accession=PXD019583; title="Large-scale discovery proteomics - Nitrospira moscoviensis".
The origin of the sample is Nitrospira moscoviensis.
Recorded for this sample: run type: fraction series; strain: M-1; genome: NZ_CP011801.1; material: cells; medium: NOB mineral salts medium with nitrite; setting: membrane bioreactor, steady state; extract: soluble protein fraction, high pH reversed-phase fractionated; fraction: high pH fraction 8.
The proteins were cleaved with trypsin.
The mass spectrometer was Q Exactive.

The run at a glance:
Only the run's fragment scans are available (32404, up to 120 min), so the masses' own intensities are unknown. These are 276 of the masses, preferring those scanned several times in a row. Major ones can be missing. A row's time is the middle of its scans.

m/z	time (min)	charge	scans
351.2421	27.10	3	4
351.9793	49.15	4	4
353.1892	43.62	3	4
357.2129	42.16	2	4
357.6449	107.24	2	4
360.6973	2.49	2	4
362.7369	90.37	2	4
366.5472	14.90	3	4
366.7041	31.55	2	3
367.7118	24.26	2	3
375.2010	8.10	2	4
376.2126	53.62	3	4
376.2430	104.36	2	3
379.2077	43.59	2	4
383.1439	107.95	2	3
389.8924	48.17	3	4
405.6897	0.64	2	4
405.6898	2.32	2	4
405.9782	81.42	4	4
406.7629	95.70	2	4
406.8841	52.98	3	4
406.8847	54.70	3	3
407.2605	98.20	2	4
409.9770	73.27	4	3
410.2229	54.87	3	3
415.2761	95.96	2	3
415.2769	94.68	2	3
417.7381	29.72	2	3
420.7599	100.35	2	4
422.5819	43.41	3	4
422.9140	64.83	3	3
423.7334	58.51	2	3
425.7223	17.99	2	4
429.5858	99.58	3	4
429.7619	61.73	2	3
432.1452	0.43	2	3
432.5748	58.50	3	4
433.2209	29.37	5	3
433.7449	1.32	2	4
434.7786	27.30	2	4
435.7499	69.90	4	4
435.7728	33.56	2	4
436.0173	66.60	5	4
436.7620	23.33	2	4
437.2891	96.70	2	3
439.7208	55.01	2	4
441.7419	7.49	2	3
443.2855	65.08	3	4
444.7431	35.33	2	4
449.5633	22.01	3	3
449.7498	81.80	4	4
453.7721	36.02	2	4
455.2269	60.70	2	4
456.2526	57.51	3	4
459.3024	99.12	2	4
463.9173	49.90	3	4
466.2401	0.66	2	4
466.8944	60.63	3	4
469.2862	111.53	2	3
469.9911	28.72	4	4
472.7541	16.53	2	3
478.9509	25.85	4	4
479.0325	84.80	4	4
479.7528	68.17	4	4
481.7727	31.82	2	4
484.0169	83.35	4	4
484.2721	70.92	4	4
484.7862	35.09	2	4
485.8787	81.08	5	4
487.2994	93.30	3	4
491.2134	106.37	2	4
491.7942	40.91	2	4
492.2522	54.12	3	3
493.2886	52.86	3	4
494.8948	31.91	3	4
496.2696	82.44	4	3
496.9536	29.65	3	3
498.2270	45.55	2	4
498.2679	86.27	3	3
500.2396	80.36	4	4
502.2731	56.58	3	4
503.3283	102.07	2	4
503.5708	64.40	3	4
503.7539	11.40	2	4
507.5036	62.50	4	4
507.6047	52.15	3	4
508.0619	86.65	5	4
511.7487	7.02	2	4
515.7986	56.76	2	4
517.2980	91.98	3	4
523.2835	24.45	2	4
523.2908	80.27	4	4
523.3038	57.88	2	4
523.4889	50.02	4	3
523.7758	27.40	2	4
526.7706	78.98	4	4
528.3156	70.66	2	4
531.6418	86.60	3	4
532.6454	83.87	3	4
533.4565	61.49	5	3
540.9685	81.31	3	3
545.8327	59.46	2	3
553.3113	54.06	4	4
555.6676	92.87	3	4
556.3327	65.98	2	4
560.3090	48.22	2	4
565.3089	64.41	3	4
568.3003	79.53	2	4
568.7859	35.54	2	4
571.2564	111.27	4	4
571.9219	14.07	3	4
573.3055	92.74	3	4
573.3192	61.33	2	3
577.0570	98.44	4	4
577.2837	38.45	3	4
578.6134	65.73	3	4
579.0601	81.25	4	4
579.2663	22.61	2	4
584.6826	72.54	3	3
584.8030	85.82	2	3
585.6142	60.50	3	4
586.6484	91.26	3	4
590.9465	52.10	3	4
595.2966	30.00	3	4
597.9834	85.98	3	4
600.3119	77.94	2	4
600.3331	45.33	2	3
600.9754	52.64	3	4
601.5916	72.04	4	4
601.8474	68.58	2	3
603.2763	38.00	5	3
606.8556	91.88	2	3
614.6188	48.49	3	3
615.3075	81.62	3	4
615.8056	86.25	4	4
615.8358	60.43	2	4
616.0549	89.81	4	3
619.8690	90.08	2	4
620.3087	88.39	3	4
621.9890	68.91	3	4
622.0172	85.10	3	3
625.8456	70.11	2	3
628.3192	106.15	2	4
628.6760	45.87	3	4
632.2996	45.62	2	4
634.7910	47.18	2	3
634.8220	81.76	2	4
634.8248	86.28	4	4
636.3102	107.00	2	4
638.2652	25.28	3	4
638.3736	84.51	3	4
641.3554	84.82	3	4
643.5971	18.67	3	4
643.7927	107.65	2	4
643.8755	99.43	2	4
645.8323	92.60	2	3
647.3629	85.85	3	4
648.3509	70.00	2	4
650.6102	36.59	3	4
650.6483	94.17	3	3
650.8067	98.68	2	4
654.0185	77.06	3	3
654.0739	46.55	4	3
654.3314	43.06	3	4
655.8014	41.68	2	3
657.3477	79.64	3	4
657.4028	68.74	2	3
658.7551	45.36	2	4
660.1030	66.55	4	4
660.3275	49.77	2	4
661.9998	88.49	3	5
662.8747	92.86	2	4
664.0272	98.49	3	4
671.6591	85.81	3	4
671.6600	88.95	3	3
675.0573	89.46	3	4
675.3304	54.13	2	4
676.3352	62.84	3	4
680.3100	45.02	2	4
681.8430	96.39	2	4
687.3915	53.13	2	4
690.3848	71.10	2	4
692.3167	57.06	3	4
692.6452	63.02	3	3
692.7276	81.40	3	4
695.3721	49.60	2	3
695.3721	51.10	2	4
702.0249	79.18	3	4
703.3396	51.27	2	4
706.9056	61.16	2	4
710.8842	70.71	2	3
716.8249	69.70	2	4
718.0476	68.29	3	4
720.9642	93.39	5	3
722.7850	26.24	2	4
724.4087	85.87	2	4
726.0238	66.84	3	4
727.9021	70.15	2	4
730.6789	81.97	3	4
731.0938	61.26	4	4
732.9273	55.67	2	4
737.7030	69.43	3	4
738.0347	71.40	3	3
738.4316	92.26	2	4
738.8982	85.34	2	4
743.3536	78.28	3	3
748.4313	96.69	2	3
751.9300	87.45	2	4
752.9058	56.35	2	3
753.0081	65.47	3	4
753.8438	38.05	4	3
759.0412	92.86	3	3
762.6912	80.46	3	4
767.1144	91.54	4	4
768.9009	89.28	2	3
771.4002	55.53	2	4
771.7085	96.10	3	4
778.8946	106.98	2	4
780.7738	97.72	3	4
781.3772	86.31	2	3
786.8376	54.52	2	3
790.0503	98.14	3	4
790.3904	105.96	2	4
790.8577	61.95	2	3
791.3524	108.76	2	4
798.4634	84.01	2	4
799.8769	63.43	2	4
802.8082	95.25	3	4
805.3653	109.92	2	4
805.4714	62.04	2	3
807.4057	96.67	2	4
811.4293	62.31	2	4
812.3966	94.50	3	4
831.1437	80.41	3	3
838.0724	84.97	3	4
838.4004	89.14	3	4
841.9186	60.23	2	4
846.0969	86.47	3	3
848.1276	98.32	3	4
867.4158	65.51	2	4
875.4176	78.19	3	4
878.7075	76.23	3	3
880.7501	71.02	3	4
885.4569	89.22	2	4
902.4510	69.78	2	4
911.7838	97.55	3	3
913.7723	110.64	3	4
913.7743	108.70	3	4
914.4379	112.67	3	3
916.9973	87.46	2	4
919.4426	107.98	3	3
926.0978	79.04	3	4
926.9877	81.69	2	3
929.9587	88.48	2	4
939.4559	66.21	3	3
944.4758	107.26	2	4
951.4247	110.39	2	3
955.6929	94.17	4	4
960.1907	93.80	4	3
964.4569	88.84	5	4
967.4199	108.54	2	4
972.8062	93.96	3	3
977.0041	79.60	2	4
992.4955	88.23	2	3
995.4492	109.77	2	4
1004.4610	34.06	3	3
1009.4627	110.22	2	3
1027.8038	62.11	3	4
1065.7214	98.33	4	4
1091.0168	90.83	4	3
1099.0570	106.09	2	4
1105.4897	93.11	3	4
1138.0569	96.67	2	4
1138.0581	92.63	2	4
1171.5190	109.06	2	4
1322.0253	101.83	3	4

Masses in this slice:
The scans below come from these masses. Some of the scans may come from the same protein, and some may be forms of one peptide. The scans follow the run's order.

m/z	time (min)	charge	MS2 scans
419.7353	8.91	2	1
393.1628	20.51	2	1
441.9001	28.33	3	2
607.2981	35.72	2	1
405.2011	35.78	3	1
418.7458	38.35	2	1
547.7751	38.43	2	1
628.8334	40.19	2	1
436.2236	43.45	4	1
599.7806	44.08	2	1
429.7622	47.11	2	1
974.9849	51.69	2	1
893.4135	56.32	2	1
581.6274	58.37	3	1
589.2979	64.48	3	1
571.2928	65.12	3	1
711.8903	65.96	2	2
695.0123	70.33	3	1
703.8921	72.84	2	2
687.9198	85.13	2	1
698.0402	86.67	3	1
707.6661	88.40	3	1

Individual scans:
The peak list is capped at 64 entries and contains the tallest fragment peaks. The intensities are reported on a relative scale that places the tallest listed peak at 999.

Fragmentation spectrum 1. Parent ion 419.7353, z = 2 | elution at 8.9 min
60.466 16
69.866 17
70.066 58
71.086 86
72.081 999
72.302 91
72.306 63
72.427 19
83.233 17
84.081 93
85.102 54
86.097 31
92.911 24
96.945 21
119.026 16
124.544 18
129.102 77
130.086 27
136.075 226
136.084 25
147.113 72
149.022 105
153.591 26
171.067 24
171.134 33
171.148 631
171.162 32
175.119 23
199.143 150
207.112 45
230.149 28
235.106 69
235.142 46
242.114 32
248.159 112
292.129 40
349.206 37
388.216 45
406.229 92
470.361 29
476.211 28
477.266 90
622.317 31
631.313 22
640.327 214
Potential peptides:
  VVYAGTTK: confident
Fragment matches: y1 = 147.113, y2 = 248.159, y3 = 349.206, y4 = 406.229, y5 = 477.266, y6 = 640.327, b2 = 199.143, y1-H2O = 129.102, y1-NH3 = 130.086, y2-H2O = 230.149, y4-H2O = 388.216, y6-H2O = 622.317, a2 = 171.148, int. YA-CO = 207.112, int. YA = 235.106, int. YAG = 292.129, imm V = 72.081, imm K-NH3 = 84.081, imm Y = 136.075

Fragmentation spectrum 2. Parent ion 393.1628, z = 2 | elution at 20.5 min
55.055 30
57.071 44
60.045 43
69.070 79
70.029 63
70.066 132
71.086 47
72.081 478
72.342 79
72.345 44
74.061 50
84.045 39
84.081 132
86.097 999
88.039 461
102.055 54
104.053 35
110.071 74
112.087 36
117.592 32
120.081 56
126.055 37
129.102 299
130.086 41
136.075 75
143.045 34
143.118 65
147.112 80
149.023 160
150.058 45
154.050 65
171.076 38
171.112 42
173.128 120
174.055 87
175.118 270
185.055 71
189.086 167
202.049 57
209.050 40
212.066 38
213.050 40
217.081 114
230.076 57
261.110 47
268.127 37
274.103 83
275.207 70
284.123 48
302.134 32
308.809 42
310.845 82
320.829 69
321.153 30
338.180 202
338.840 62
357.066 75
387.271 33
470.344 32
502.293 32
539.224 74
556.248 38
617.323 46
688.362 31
Potential peptides: unknown

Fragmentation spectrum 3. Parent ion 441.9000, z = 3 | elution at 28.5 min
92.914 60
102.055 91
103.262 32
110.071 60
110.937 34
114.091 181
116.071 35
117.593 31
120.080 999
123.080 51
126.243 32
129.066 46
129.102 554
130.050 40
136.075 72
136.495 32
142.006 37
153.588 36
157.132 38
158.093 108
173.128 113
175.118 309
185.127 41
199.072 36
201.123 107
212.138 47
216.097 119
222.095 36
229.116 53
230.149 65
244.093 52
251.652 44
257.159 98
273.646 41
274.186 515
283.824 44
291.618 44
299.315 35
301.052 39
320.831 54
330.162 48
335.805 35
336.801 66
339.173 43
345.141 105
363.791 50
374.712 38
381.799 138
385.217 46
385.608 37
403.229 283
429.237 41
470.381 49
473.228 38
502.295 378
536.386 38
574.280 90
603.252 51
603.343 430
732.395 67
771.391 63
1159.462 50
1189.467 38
Potential peptides:
  TKTNEFTVEVR: confident
Fragment matches: y1 = 175.118, y2 = 274.186, y3 = 403.229, y4 = 502.295, y4++ = 251.652, y5 = 603.343, b2 = 230.149, b5 = 574.280, y1-NH3 = 158.093, y2-NH3 = 257.159, y3-H2O = 385.217, y6-H2O = 732.395, b2-H2O = 212.138, int. TV-CO = 173.128, int. TV = 201.123, int. TN = 216.097, int. VE = 229.116, int. NE = 244.093, int. TVE = 330.162, int. TNE = 345.141, imm E = 102.055, imm F = 120.080

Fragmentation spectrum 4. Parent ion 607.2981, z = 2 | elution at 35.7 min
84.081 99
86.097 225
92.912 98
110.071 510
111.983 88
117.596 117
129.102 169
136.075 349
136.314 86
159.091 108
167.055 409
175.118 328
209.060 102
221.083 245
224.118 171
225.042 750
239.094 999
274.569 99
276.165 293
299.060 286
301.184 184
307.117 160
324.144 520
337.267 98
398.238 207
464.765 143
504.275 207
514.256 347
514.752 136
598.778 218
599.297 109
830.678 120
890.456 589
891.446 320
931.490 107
Potential peptides:
  WHGLTDVETR: confident
Fragment matches: y1 = 175.118, y2 = 276.165, y4 = 504.275, y8 = 890.456, y9++ = 514.256, b2 = 324.144, parent-NH3++ = 598.778, imm L/I = 86.097, imm H = 110.071, imm W = 159.091

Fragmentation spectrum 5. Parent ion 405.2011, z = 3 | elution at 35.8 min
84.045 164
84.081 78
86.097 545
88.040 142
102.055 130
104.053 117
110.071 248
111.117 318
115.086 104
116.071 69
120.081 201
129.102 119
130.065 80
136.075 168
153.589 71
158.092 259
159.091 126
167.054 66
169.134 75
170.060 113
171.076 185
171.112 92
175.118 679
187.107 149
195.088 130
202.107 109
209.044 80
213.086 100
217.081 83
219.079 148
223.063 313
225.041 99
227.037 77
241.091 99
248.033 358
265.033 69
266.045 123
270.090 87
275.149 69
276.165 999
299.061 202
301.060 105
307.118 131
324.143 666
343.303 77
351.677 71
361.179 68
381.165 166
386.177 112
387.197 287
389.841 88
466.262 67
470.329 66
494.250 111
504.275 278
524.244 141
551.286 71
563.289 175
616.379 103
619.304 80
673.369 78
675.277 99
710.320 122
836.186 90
The same neutral mass as scan 4, in a different charge state and at about the same time. Recurring here: scan 4's b2, y1, y2 and y4.
Potential peptides:
  WHGLTDVETR: confident
Fragment matches: y1 = 175.118, y2 = 276.165, y4 = 504.275, y5 = 619.304, b2 = 324.143, b3 = 381.165, b4 = 494.250, b6 = 710.320, y1-NH3 = 158.092, y3-H2O = 387.197, y6-H2O++ = 351.677, int. GL = 171.112, int. HG = 195.088, int. TD = 217.081, imm E-H2O = 84.045, imm L/I = 86.097, imm D = 88.040, imm E = 102.055, imm H = 110.071, imm W = 159.091

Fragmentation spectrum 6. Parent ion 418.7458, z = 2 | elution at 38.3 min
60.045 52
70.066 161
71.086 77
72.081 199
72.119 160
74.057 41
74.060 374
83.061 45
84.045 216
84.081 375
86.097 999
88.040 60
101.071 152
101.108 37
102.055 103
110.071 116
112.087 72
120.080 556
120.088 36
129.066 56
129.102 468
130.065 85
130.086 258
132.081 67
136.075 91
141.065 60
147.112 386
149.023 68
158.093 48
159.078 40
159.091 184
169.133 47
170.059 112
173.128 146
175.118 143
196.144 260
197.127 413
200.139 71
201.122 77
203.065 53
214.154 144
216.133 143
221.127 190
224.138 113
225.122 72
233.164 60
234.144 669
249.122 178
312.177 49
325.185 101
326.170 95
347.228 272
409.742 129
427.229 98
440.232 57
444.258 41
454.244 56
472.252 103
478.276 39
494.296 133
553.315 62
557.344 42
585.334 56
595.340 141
Potential peptides:
  QLTFLSK: confident
Fragment matches: y1 = 147.112, y2 = 234.144, y3 = 347.228, y4 = 494.296, y5 = 595.340, y1-H2O = 129.102, y1-NH3 = 130.086, y2-H2O = 216.133, b2-H2O = 224.138, b2-NH3 = 225.122, b3-H2O = 325.185, b3-NH3 = 326.170, b4-H2O = 472.252, b5-H2O = 585.334, a1 = 101.071, a2 = 214.154, parent-H2O++ = 409.742, int. LS-CO = 173.128, int. LS = 201.122, int. TF-CO = 221.127, int. TF = 249.122, imm S = 60.045, imm T = 74.060, imm Q-NH3 = 84.045, imm K-NH3 = 84.081, imm L/I = 86.097, imm K = 101.108, imm F = 120.080

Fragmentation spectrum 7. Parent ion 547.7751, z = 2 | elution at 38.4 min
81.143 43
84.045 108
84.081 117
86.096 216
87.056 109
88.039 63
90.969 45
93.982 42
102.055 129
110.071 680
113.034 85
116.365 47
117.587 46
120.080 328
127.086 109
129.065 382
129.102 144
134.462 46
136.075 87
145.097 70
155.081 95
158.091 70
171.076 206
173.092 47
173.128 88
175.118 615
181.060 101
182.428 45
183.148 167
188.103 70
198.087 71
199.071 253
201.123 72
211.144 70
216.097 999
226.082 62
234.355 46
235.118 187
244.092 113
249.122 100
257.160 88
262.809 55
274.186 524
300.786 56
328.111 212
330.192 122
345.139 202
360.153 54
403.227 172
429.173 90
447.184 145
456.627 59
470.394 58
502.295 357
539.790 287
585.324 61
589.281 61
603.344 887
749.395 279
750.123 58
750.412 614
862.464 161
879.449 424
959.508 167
Relative to scan 3, the neutral mass is about 229.14 Da lighter. Recurring here: that scan's y1, y2, y3, y4 and y5. Moved by the same mass: that scan's b5 to 345.139 (b3 here).
Potential peptides:
  TNEFTVEVR: confident
Fragment matches: y1 = 175.118, y2 = 274.186, y3 = 403.227, y4 = 502.295, y5 = 603.344, y6 = 750.412, y7 = 879.449, b2 = 216.097, b3 = 345.139, y1-NH3 = 158.091, y2-NH3 = 257.160, b2-H2O = 198.087, b2-NH3 = 199.071, b3-NH3 = 328.111, a2 = 188.103, int. TV-CO = 173.128, int. TV = 201.123, int. NE-H2O = 226.082, int. NE = 244.092, int. FT = 249.122, imm E-H2O = 84.045, imm N = 87.056, imm E = 102.055, imm F = 120.080

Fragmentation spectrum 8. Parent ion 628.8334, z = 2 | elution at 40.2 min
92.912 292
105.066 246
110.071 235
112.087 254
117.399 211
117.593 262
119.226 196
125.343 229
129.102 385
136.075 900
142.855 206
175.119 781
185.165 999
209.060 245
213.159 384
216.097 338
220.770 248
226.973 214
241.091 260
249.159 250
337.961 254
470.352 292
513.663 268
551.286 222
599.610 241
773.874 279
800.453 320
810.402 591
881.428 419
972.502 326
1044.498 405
Potential peptides:
  VLYAGTTGGVYR: probable
Fragment matches: y1 = 175.119, y5 = 551.286, y8 = 810.402, y9 = 881.428, y10 = 1044.498, b2 = 213.159, a2 = 185.165, int. TGG = 216.097, imm R-NH3 = 112.087, imm Y = 136.075

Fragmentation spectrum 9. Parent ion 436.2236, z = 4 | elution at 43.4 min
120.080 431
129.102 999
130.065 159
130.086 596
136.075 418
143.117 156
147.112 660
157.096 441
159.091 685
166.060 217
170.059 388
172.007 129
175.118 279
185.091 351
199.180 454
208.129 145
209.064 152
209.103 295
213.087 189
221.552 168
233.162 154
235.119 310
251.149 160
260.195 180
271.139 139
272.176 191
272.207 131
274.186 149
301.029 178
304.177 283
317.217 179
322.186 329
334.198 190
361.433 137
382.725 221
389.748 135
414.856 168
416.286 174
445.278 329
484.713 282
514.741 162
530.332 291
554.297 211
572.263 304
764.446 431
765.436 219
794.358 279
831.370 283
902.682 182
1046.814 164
Potential peptides:
  SPDGGQHWLPHNVGLK: confident
Fragment matches: y1 = 147.112, y2 = 260.195, y3 = 317.217, y4 = 416.286, y5 = 530.332, y6++ = 334.198, y7 = 764.446, y7++ = 382.725, b2 = 185.091, y1-H2O = 129.102, y1-NH3 = 130.086, a2 = 157.096, int. NVG = 271.139, imm W = 159.091

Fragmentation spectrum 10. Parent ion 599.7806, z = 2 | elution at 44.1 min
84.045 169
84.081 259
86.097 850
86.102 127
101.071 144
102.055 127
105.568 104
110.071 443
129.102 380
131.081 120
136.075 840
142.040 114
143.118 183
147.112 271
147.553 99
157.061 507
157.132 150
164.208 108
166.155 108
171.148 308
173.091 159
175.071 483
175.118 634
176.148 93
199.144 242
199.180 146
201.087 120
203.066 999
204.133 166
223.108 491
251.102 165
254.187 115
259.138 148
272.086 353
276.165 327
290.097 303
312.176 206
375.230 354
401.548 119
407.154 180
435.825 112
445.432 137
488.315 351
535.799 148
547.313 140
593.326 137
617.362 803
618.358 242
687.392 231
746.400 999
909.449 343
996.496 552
Potential peptides:
  SDSYEELVTR: confident
Fragment matches: y1 = 175.118, y2 = 276.165, y3 = 375.230, y4 = 488.315, y5 = 617.362, y6 = 746.400, y8 = 996.496, b2 = 203.066, b3 = 290.097, y2-NH3 = 259.138, b3-H2O = 272.086, a2 = 175.071, int. SY-CO = 223.108, int. SY = 251.102, imm E-H2O = 84.045, imm L/I = 86.097, imm E = 102.055, imm Y = 136.075

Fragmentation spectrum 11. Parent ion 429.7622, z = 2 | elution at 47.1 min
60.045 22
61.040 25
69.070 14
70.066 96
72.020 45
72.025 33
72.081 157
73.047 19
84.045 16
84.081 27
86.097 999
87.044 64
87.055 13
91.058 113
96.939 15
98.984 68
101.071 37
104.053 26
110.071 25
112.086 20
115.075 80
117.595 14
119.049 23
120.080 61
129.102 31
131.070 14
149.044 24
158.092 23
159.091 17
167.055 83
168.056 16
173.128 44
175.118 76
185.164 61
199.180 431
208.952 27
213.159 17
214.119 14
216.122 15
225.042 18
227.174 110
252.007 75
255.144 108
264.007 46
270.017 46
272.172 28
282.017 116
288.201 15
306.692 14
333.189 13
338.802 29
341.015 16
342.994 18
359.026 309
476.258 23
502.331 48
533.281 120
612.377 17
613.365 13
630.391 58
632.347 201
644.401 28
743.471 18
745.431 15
Potential peptides:
  LIVGGFPR: confident
Fragment matches: y1 = 175.118, y2 = 272.172, y4 = 476.258, y5 = 533.281, y6 = 632.347, y7 = 745.431, b2 = 227.174, y1-NH3 = 158.092, y2-NH3 = 255.144, a2 = 199.180, int. IV-CO = 185.164, int. IV = 213.159, int. VGG = 214.119, imm P = 70.066, imm V = 72.081, imm L/I = 86.097, imm R-NH3 = 112.086, imm F = 120.080

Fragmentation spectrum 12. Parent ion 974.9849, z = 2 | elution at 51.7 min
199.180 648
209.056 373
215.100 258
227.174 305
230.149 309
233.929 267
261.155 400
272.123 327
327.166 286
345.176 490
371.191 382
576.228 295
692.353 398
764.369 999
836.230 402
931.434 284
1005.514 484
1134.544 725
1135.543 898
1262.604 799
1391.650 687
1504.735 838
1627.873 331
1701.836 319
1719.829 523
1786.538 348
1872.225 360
Potential peptides:
  TKDVLEQEQISC[Carbamidomethyl]TLAGR with an M+1 precursor: probable
Fragment matches: y7 = 764.369, y9 = 1005.514, y10 = 1134.544, y11 = 1262.604, y12 = 1391.650, y13 = 1504.735, b2 = 230.149, b3 = 345.176, b3-H2O = 327.166, int. DV = 215.100, int. LEQ = 371.191, y10 M+1 = 1135.543

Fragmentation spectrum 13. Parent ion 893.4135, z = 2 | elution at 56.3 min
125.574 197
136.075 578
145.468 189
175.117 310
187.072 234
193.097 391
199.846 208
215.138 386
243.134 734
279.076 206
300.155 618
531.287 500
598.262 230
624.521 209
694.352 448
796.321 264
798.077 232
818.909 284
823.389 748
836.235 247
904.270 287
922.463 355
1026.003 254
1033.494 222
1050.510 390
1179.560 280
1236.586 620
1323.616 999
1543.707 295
Potential peptides:
  IEGYSGEQVEYLNER: confident
Fragment matches: y1 = 175.117, y4 = 531.287, y5 = 694.352, y6 = 823.389, y7 = 922.463, y8 = 1050.510, y9 = 1179.560, y10 = 1236.586, y11 = 1323.616, y13 = 1543.707, b2 = 243.134, b3 = 300.155, y8-NH3 = 1033.494, a2 = 215.138, int. EG = 187.072, imm Y = 136.075

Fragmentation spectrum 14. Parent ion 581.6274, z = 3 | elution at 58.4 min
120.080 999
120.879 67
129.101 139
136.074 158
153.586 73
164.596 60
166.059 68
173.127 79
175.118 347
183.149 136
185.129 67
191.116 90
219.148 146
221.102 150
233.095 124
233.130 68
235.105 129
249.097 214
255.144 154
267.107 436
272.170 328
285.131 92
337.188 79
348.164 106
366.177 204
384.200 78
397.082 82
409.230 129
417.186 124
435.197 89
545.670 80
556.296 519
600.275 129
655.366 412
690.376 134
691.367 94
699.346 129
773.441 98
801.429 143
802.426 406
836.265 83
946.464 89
Potential peptides:
  EHVSFVNQFVFHPR: confident
Fragment matches: y1 = 175.118, y2 = 272.170, y3 = 409.230, y4 = 556.296, y5 = 655.366, y6 = 802.426, b2 = 267.107, b3 = 366.177, b5 = 600.275, b6 = 699.346, y2-NH3 = 255.144, b2-H2O = 249.097, b3-H2O = 348.164, b4-H2O = 435.197, int. SF = 235.105, int. FH = 285.131, int. VFH = 384.200, imm F = 120.080

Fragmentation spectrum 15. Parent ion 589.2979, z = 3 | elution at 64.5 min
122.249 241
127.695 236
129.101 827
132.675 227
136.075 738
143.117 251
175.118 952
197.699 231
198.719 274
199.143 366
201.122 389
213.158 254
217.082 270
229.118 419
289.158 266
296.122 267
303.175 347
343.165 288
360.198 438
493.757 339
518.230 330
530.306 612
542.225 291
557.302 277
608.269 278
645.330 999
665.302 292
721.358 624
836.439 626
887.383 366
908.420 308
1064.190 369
Potential peptides:
  GLHQDGLADTLDGLAGGR: probable
Fragment matches: y1 = 175.118, y3 = 289.158, y4 = 360.198, y6 = 530.306, y7 = 645.330, b6 = 608.269, b7 = 721.358, a2 = 143.117

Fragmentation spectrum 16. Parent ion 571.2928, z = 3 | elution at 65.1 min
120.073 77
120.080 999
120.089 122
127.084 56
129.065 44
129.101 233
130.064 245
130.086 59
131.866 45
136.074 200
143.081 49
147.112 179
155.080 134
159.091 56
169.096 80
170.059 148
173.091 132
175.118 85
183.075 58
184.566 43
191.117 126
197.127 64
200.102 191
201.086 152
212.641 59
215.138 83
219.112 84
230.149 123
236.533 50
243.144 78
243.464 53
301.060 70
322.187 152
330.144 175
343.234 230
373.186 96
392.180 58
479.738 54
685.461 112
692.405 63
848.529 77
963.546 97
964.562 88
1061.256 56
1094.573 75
Potential peptides:
  EAFAAGAMDYITKPVK: probable
Fragment matches: y1 = 147.112, y3 = 343.234, y6 = 685.461, y7 = 848.529, y8 = 963.546, y9 = 1094.573, b2 = 201.086, y1-H2O = 129.101, y1-NH3 = 130.086, b2-H2O = 183.075, b3-H2O = 330.144, a2 = 173.091, int. AG = 129.065, int. AA = 143.081, int. AF-CO = 191.117, int. PV = 197.127, int. AAG = 200.102, int. IT = 215.138, int. AF = 219.112, int. TK = 230.149, int. DYI = 392.180, imm F = 120.080, imm Y = 136.074

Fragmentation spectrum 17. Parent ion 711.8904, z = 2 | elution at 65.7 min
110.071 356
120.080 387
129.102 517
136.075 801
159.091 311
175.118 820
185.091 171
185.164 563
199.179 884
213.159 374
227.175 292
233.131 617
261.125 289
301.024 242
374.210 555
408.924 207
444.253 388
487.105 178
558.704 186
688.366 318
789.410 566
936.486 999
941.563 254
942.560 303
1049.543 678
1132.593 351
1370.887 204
Potential peptides:
  LIM[Oxidation]LFTNQASIR: confident
Fragment matches: y1 = 175.118, y6 = 688.366, y7 = 789.410, y8 = 936.486, b2 = 227.175, b3 = 374.210, a2 = 199.179, int. IM[Oxidation]-CO = 233.131, int. IM[Oxidation] = 261.125, imm F = 120.080

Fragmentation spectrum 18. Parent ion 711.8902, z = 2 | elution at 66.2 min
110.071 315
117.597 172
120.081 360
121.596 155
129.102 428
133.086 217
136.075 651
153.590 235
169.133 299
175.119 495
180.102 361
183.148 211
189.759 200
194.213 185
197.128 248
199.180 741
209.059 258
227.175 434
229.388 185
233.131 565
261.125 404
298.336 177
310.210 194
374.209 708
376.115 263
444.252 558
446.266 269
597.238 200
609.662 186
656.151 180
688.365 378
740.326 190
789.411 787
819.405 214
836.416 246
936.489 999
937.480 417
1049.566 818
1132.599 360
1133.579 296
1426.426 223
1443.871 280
The same precursor as scan 17 and at about the same time. Shared peaks include scan 17's b2, b3, y1, y6, y7 and y8.
Potential peptides:
  LIM[Oxidation]LFTNQASIR: confident
Fragment matches: y1 = 175.119, y4 = 446.266, y6 = 688.365, y7 = 789.411, y8 = 936.489, y9 = 1049.566, b2 = 227.175, b3 = 374.209, y10-CH4SO = 1132.599, b3-CH4SO = 310.210, a2 = 199.180, imm F = 120.081

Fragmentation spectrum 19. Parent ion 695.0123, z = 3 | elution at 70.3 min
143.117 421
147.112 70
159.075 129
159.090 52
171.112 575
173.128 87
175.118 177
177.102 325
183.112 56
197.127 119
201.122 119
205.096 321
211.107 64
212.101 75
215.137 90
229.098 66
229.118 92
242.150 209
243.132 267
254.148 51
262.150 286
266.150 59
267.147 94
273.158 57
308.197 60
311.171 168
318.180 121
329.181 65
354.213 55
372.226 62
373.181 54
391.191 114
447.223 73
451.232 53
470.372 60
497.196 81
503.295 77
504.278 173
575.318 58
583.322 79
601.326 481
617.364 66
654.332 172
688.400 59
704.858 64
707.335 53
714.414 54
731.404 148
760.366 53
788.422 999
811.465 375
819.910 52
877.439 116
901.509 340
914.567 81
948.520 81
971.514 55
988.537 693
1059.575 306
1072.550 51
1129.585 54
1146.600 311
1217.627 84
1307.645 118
Potential peptides:
  GFLEVETPMMHPIPGGATAK: confident
Fragment matches: y1 = 147.112, y6 = 504.278, y7 = 601.326, y8 = 714.414, y9 = 811.465, y10 = 948.520, y13 = 1307.645, y13++ = 654.332, y14++ = 704.858, b2 = 205.096, b3 = 318.180, b4 = 447.223, y2-NH3 = 201.122, y4-H2O = 372.226, y7-H2O = 583.322, y15-H2O++ = 760.366, a2 = 177.102, int. PGG = 212.101, int. PIP = 308.197, int. PMMH = 497.196, int. PMMHPI = 707.335

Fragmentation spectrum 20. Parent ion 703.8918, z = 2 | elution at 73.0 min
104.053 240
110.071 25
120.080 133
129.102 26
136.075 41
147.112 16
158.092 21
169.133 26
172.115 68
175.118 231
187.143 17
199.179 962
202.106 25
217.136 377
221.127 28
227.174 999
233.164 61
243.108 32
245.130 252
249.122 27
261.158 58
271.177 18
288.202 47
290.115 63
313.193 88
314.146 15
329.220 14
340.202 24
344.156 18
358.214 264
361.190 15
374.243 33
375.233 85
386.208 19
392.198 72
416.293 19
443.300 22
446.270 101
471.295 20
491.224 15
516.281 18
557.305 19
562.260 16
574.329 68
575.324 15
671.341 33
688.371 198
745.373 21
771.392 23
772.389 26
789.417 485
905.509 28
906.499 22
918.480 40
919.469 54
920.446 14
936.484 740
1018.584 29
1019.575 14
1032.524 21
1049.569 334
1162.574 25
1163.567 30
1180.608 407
Relative to scan 18, this peptide measures about 16.00 Da lighter. Recurring here: that scan's b2, y1, y4, y6, y7, y8 and y9. Shifted by that mass: that scan's b3 to 358.214.
Potential peptides:
  LIMLFTNQASIR: confident
Fragment matches: y1 = 175.118, y2 = 288.202, y3 = 375.233, y4 = 446.270, y5 = 574.329, y6 = 688.371, y7 = 789.417, y8 = 936.484, y9 = 1049.569, y10 = 1180.608, b2 = 227.174, b3 = 358.214, b4 = 471.295, y1-NH3 = 158.092, y2-NH3 = 271.177, y5-NH3 = 557.305, y6-NH3 = 671.341, y7-NH3 = 772.389, y7-H2O++ = 386.208, y8-H2O = 918.480, y9-H2O++ = 516.281, b3-H2O = 340.202, a2 = 199.179, a4 = 443.300, int. IM-CO = 217.136, int. FT-CO = 221.127, int. LF-CO = 233.164, int. NQ = 243.108, int. IM = 245.130, int. FT = 249.122, int. LF = 261.158, int. NQA = 314.146, int. TNQ = 344.156, int. MLF = 392.198, int. FTNQ = 491.224, imm M = 104.053, imm F = 120.080

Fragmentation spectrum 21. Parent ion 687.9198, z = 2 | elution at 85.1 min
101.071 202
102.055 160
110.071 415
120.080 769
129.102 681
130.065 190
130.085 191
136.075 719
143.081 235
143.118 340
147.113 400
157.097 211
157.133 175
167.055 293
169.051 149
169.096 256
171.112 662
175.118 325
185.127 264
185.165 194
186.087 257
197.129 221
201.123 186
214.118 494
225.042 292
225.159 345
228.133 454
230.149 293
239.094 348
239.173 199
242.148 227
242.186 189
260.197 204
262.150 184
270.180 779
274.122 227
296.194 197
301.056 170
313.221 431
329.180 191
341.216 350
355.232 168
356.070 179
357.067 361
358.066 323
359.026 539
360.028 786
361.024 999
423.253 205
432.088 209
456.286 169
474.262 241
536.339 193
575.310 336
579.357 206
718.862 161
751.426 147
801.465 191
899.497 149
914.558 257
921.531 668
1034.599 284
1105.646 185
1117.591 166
Potential peptides:
  LGVALGLTNLYLK: confident
Fragment matches: y1 = 147.113, y2 = 260.197, y3 = 423.253, y4 = 536.339, y6 = 751.426, y8 = 921.531, y9 = 1034.599, y10 = 1105.646, b2 = 171.112, b3 = 270.180, b4 = 341.216, y1-H2O = 129.102, y1-NH3 = 130.085, a2 = 143.118, a3 = 242.186, a4 = 313.221, int. GVA = 228.133, int. ALG = 242.148, int. LTN = 329.180, int. ALGL = 355.232, imm Y = 136.075

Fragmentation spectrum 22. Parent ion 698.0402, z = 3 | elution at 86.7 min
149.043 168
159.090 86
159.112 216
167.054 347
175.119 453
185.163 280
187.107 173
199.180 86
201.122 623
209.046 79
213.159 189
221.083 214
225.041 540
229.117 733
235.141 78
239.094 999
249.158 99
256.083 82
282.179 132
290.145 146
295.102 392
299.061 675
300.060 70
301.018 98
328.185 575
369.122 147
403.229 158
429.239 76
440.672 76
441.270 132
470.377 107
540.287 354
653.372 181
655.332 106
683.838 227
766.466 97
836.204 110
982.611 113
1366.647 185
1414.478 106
Potential peptides:
  DLVLVSVGGDQDQLLHLDR: probable
Fragment matches: y1 = 175.119, y2 = 290.145, y3 = 403.229, y4 = 540.287, y5 = 653.372, y11++ = 655.332, y12++ = 683.838, b2 = 229.117, b3 = 328.185, b4 = 441.270, a2 = 201.122, int. VS-CO = 159.112, int. LV-CO = 185.163, int. VS = 187.107, int. LV = 213.159

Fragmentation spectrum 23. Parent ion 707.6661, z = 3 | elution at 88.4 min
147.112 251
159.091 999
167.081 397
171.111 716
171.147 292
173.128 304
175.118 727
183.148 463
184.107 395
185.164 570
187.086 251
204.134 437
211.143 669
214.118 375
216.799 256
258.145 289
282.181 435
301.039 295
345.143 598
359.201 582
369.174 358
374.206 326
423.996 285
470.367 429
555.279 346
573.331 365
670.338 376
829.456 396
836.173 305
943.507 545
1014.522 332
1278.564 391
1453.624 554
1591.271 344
Potential peptides: no confident match

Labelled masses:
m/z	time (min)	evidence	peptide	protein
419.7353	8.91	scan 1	VVYAGTTK	BNR repeat protein (A0A0K2G7F3)
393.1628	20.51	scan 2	not assigned	-
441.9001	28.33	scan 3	TKTNEFTVEVR	lysU
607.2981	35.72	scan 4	WHGLTDVETR	lysU
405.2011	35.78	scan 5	WHGLTDVETR	lysU
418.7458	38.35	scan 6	QLTFLSK	lysU
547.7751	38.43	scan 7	TNEFTVEVR	lysU
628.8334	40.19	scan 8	VLYAGTTGGVYR	BNR repeat protein (A0A0K2G7F3)
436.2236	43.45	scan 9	SPDGGQHWLPHNVGLK	BNR repeat protein (A0A0K2G7F3)
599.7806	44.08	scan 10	SDSYEELVTR	Putative Toluene tolerance-type auxiliary component of ABC-type transport system (A0A0K2GHH4)
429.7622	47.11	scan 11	LIVGGFPR	lysU
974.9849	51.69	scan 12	TKDVLEQEQISC[Carbamidomethyl]TLAGR with an M+1 precursor	lysU
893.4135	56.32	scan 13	IEGYSGEQVEYLNER	Putative Toluene tolerance-type auxiliary component of ABC-type transport system (A0A0K2GHH4)
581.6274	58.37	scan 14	EHVSFVNQFVFHPR	BNR repeat protein (A0A0K2G7F3)
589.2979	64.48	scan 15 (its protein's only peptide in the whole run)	GLHQDGLADTLDGLAGGR	cobS (rests on one peptide)
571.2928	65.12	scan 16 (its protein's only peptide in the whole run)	EAFAAGAMDYITKPVK	Response regulator (A0A0K2G9E1) (rests on one peptide)
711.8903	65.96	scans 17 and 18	LIM[Oxidation]LFTNQASIR	lysU
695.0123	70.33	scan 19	GFLEVETPMMHPIPGGATAK	lysU
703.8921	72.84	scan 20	LIMLFTNQASIR	lysU
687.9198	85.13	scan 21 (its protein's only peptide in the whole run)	LGVALGLTNLYLK	Putative transcriptional regulator, AsnC family (A0A0K2GGE6) (rests on one peptide)
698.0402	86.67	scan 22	DLVLVSVGGDQDQLLHLDR	holB
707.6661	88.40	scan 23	not assigned	-

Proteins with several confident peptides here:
- Scans 1, 8, 9 and 14: 4 peptides of BNR repeat protein (NITMOv2_0429, A0A0K2G7F3). These scans cover residues 103-132, 180-191 and 232-239 of its 352 residues.
- Scans 3, 4, 5, 6, 7, 11, 12, 17, 18, 19 and 20: 8 peptides of Lysine--tRNA ligase (lysU, A0A0K2GCL3). These scans cover residues 47-63, 120-137, 146-155, 191-210, 236-243 and 470-481 of its 494 residues.
- Scans 10 and 13: 2 peptides of Putative Toluene tolerance-type auxiliary component of ABC-type transport system (NITMOv2_3929, A0A0K2GHH4). These scans cover residues 102-116 and 174-183 of its 197 residues.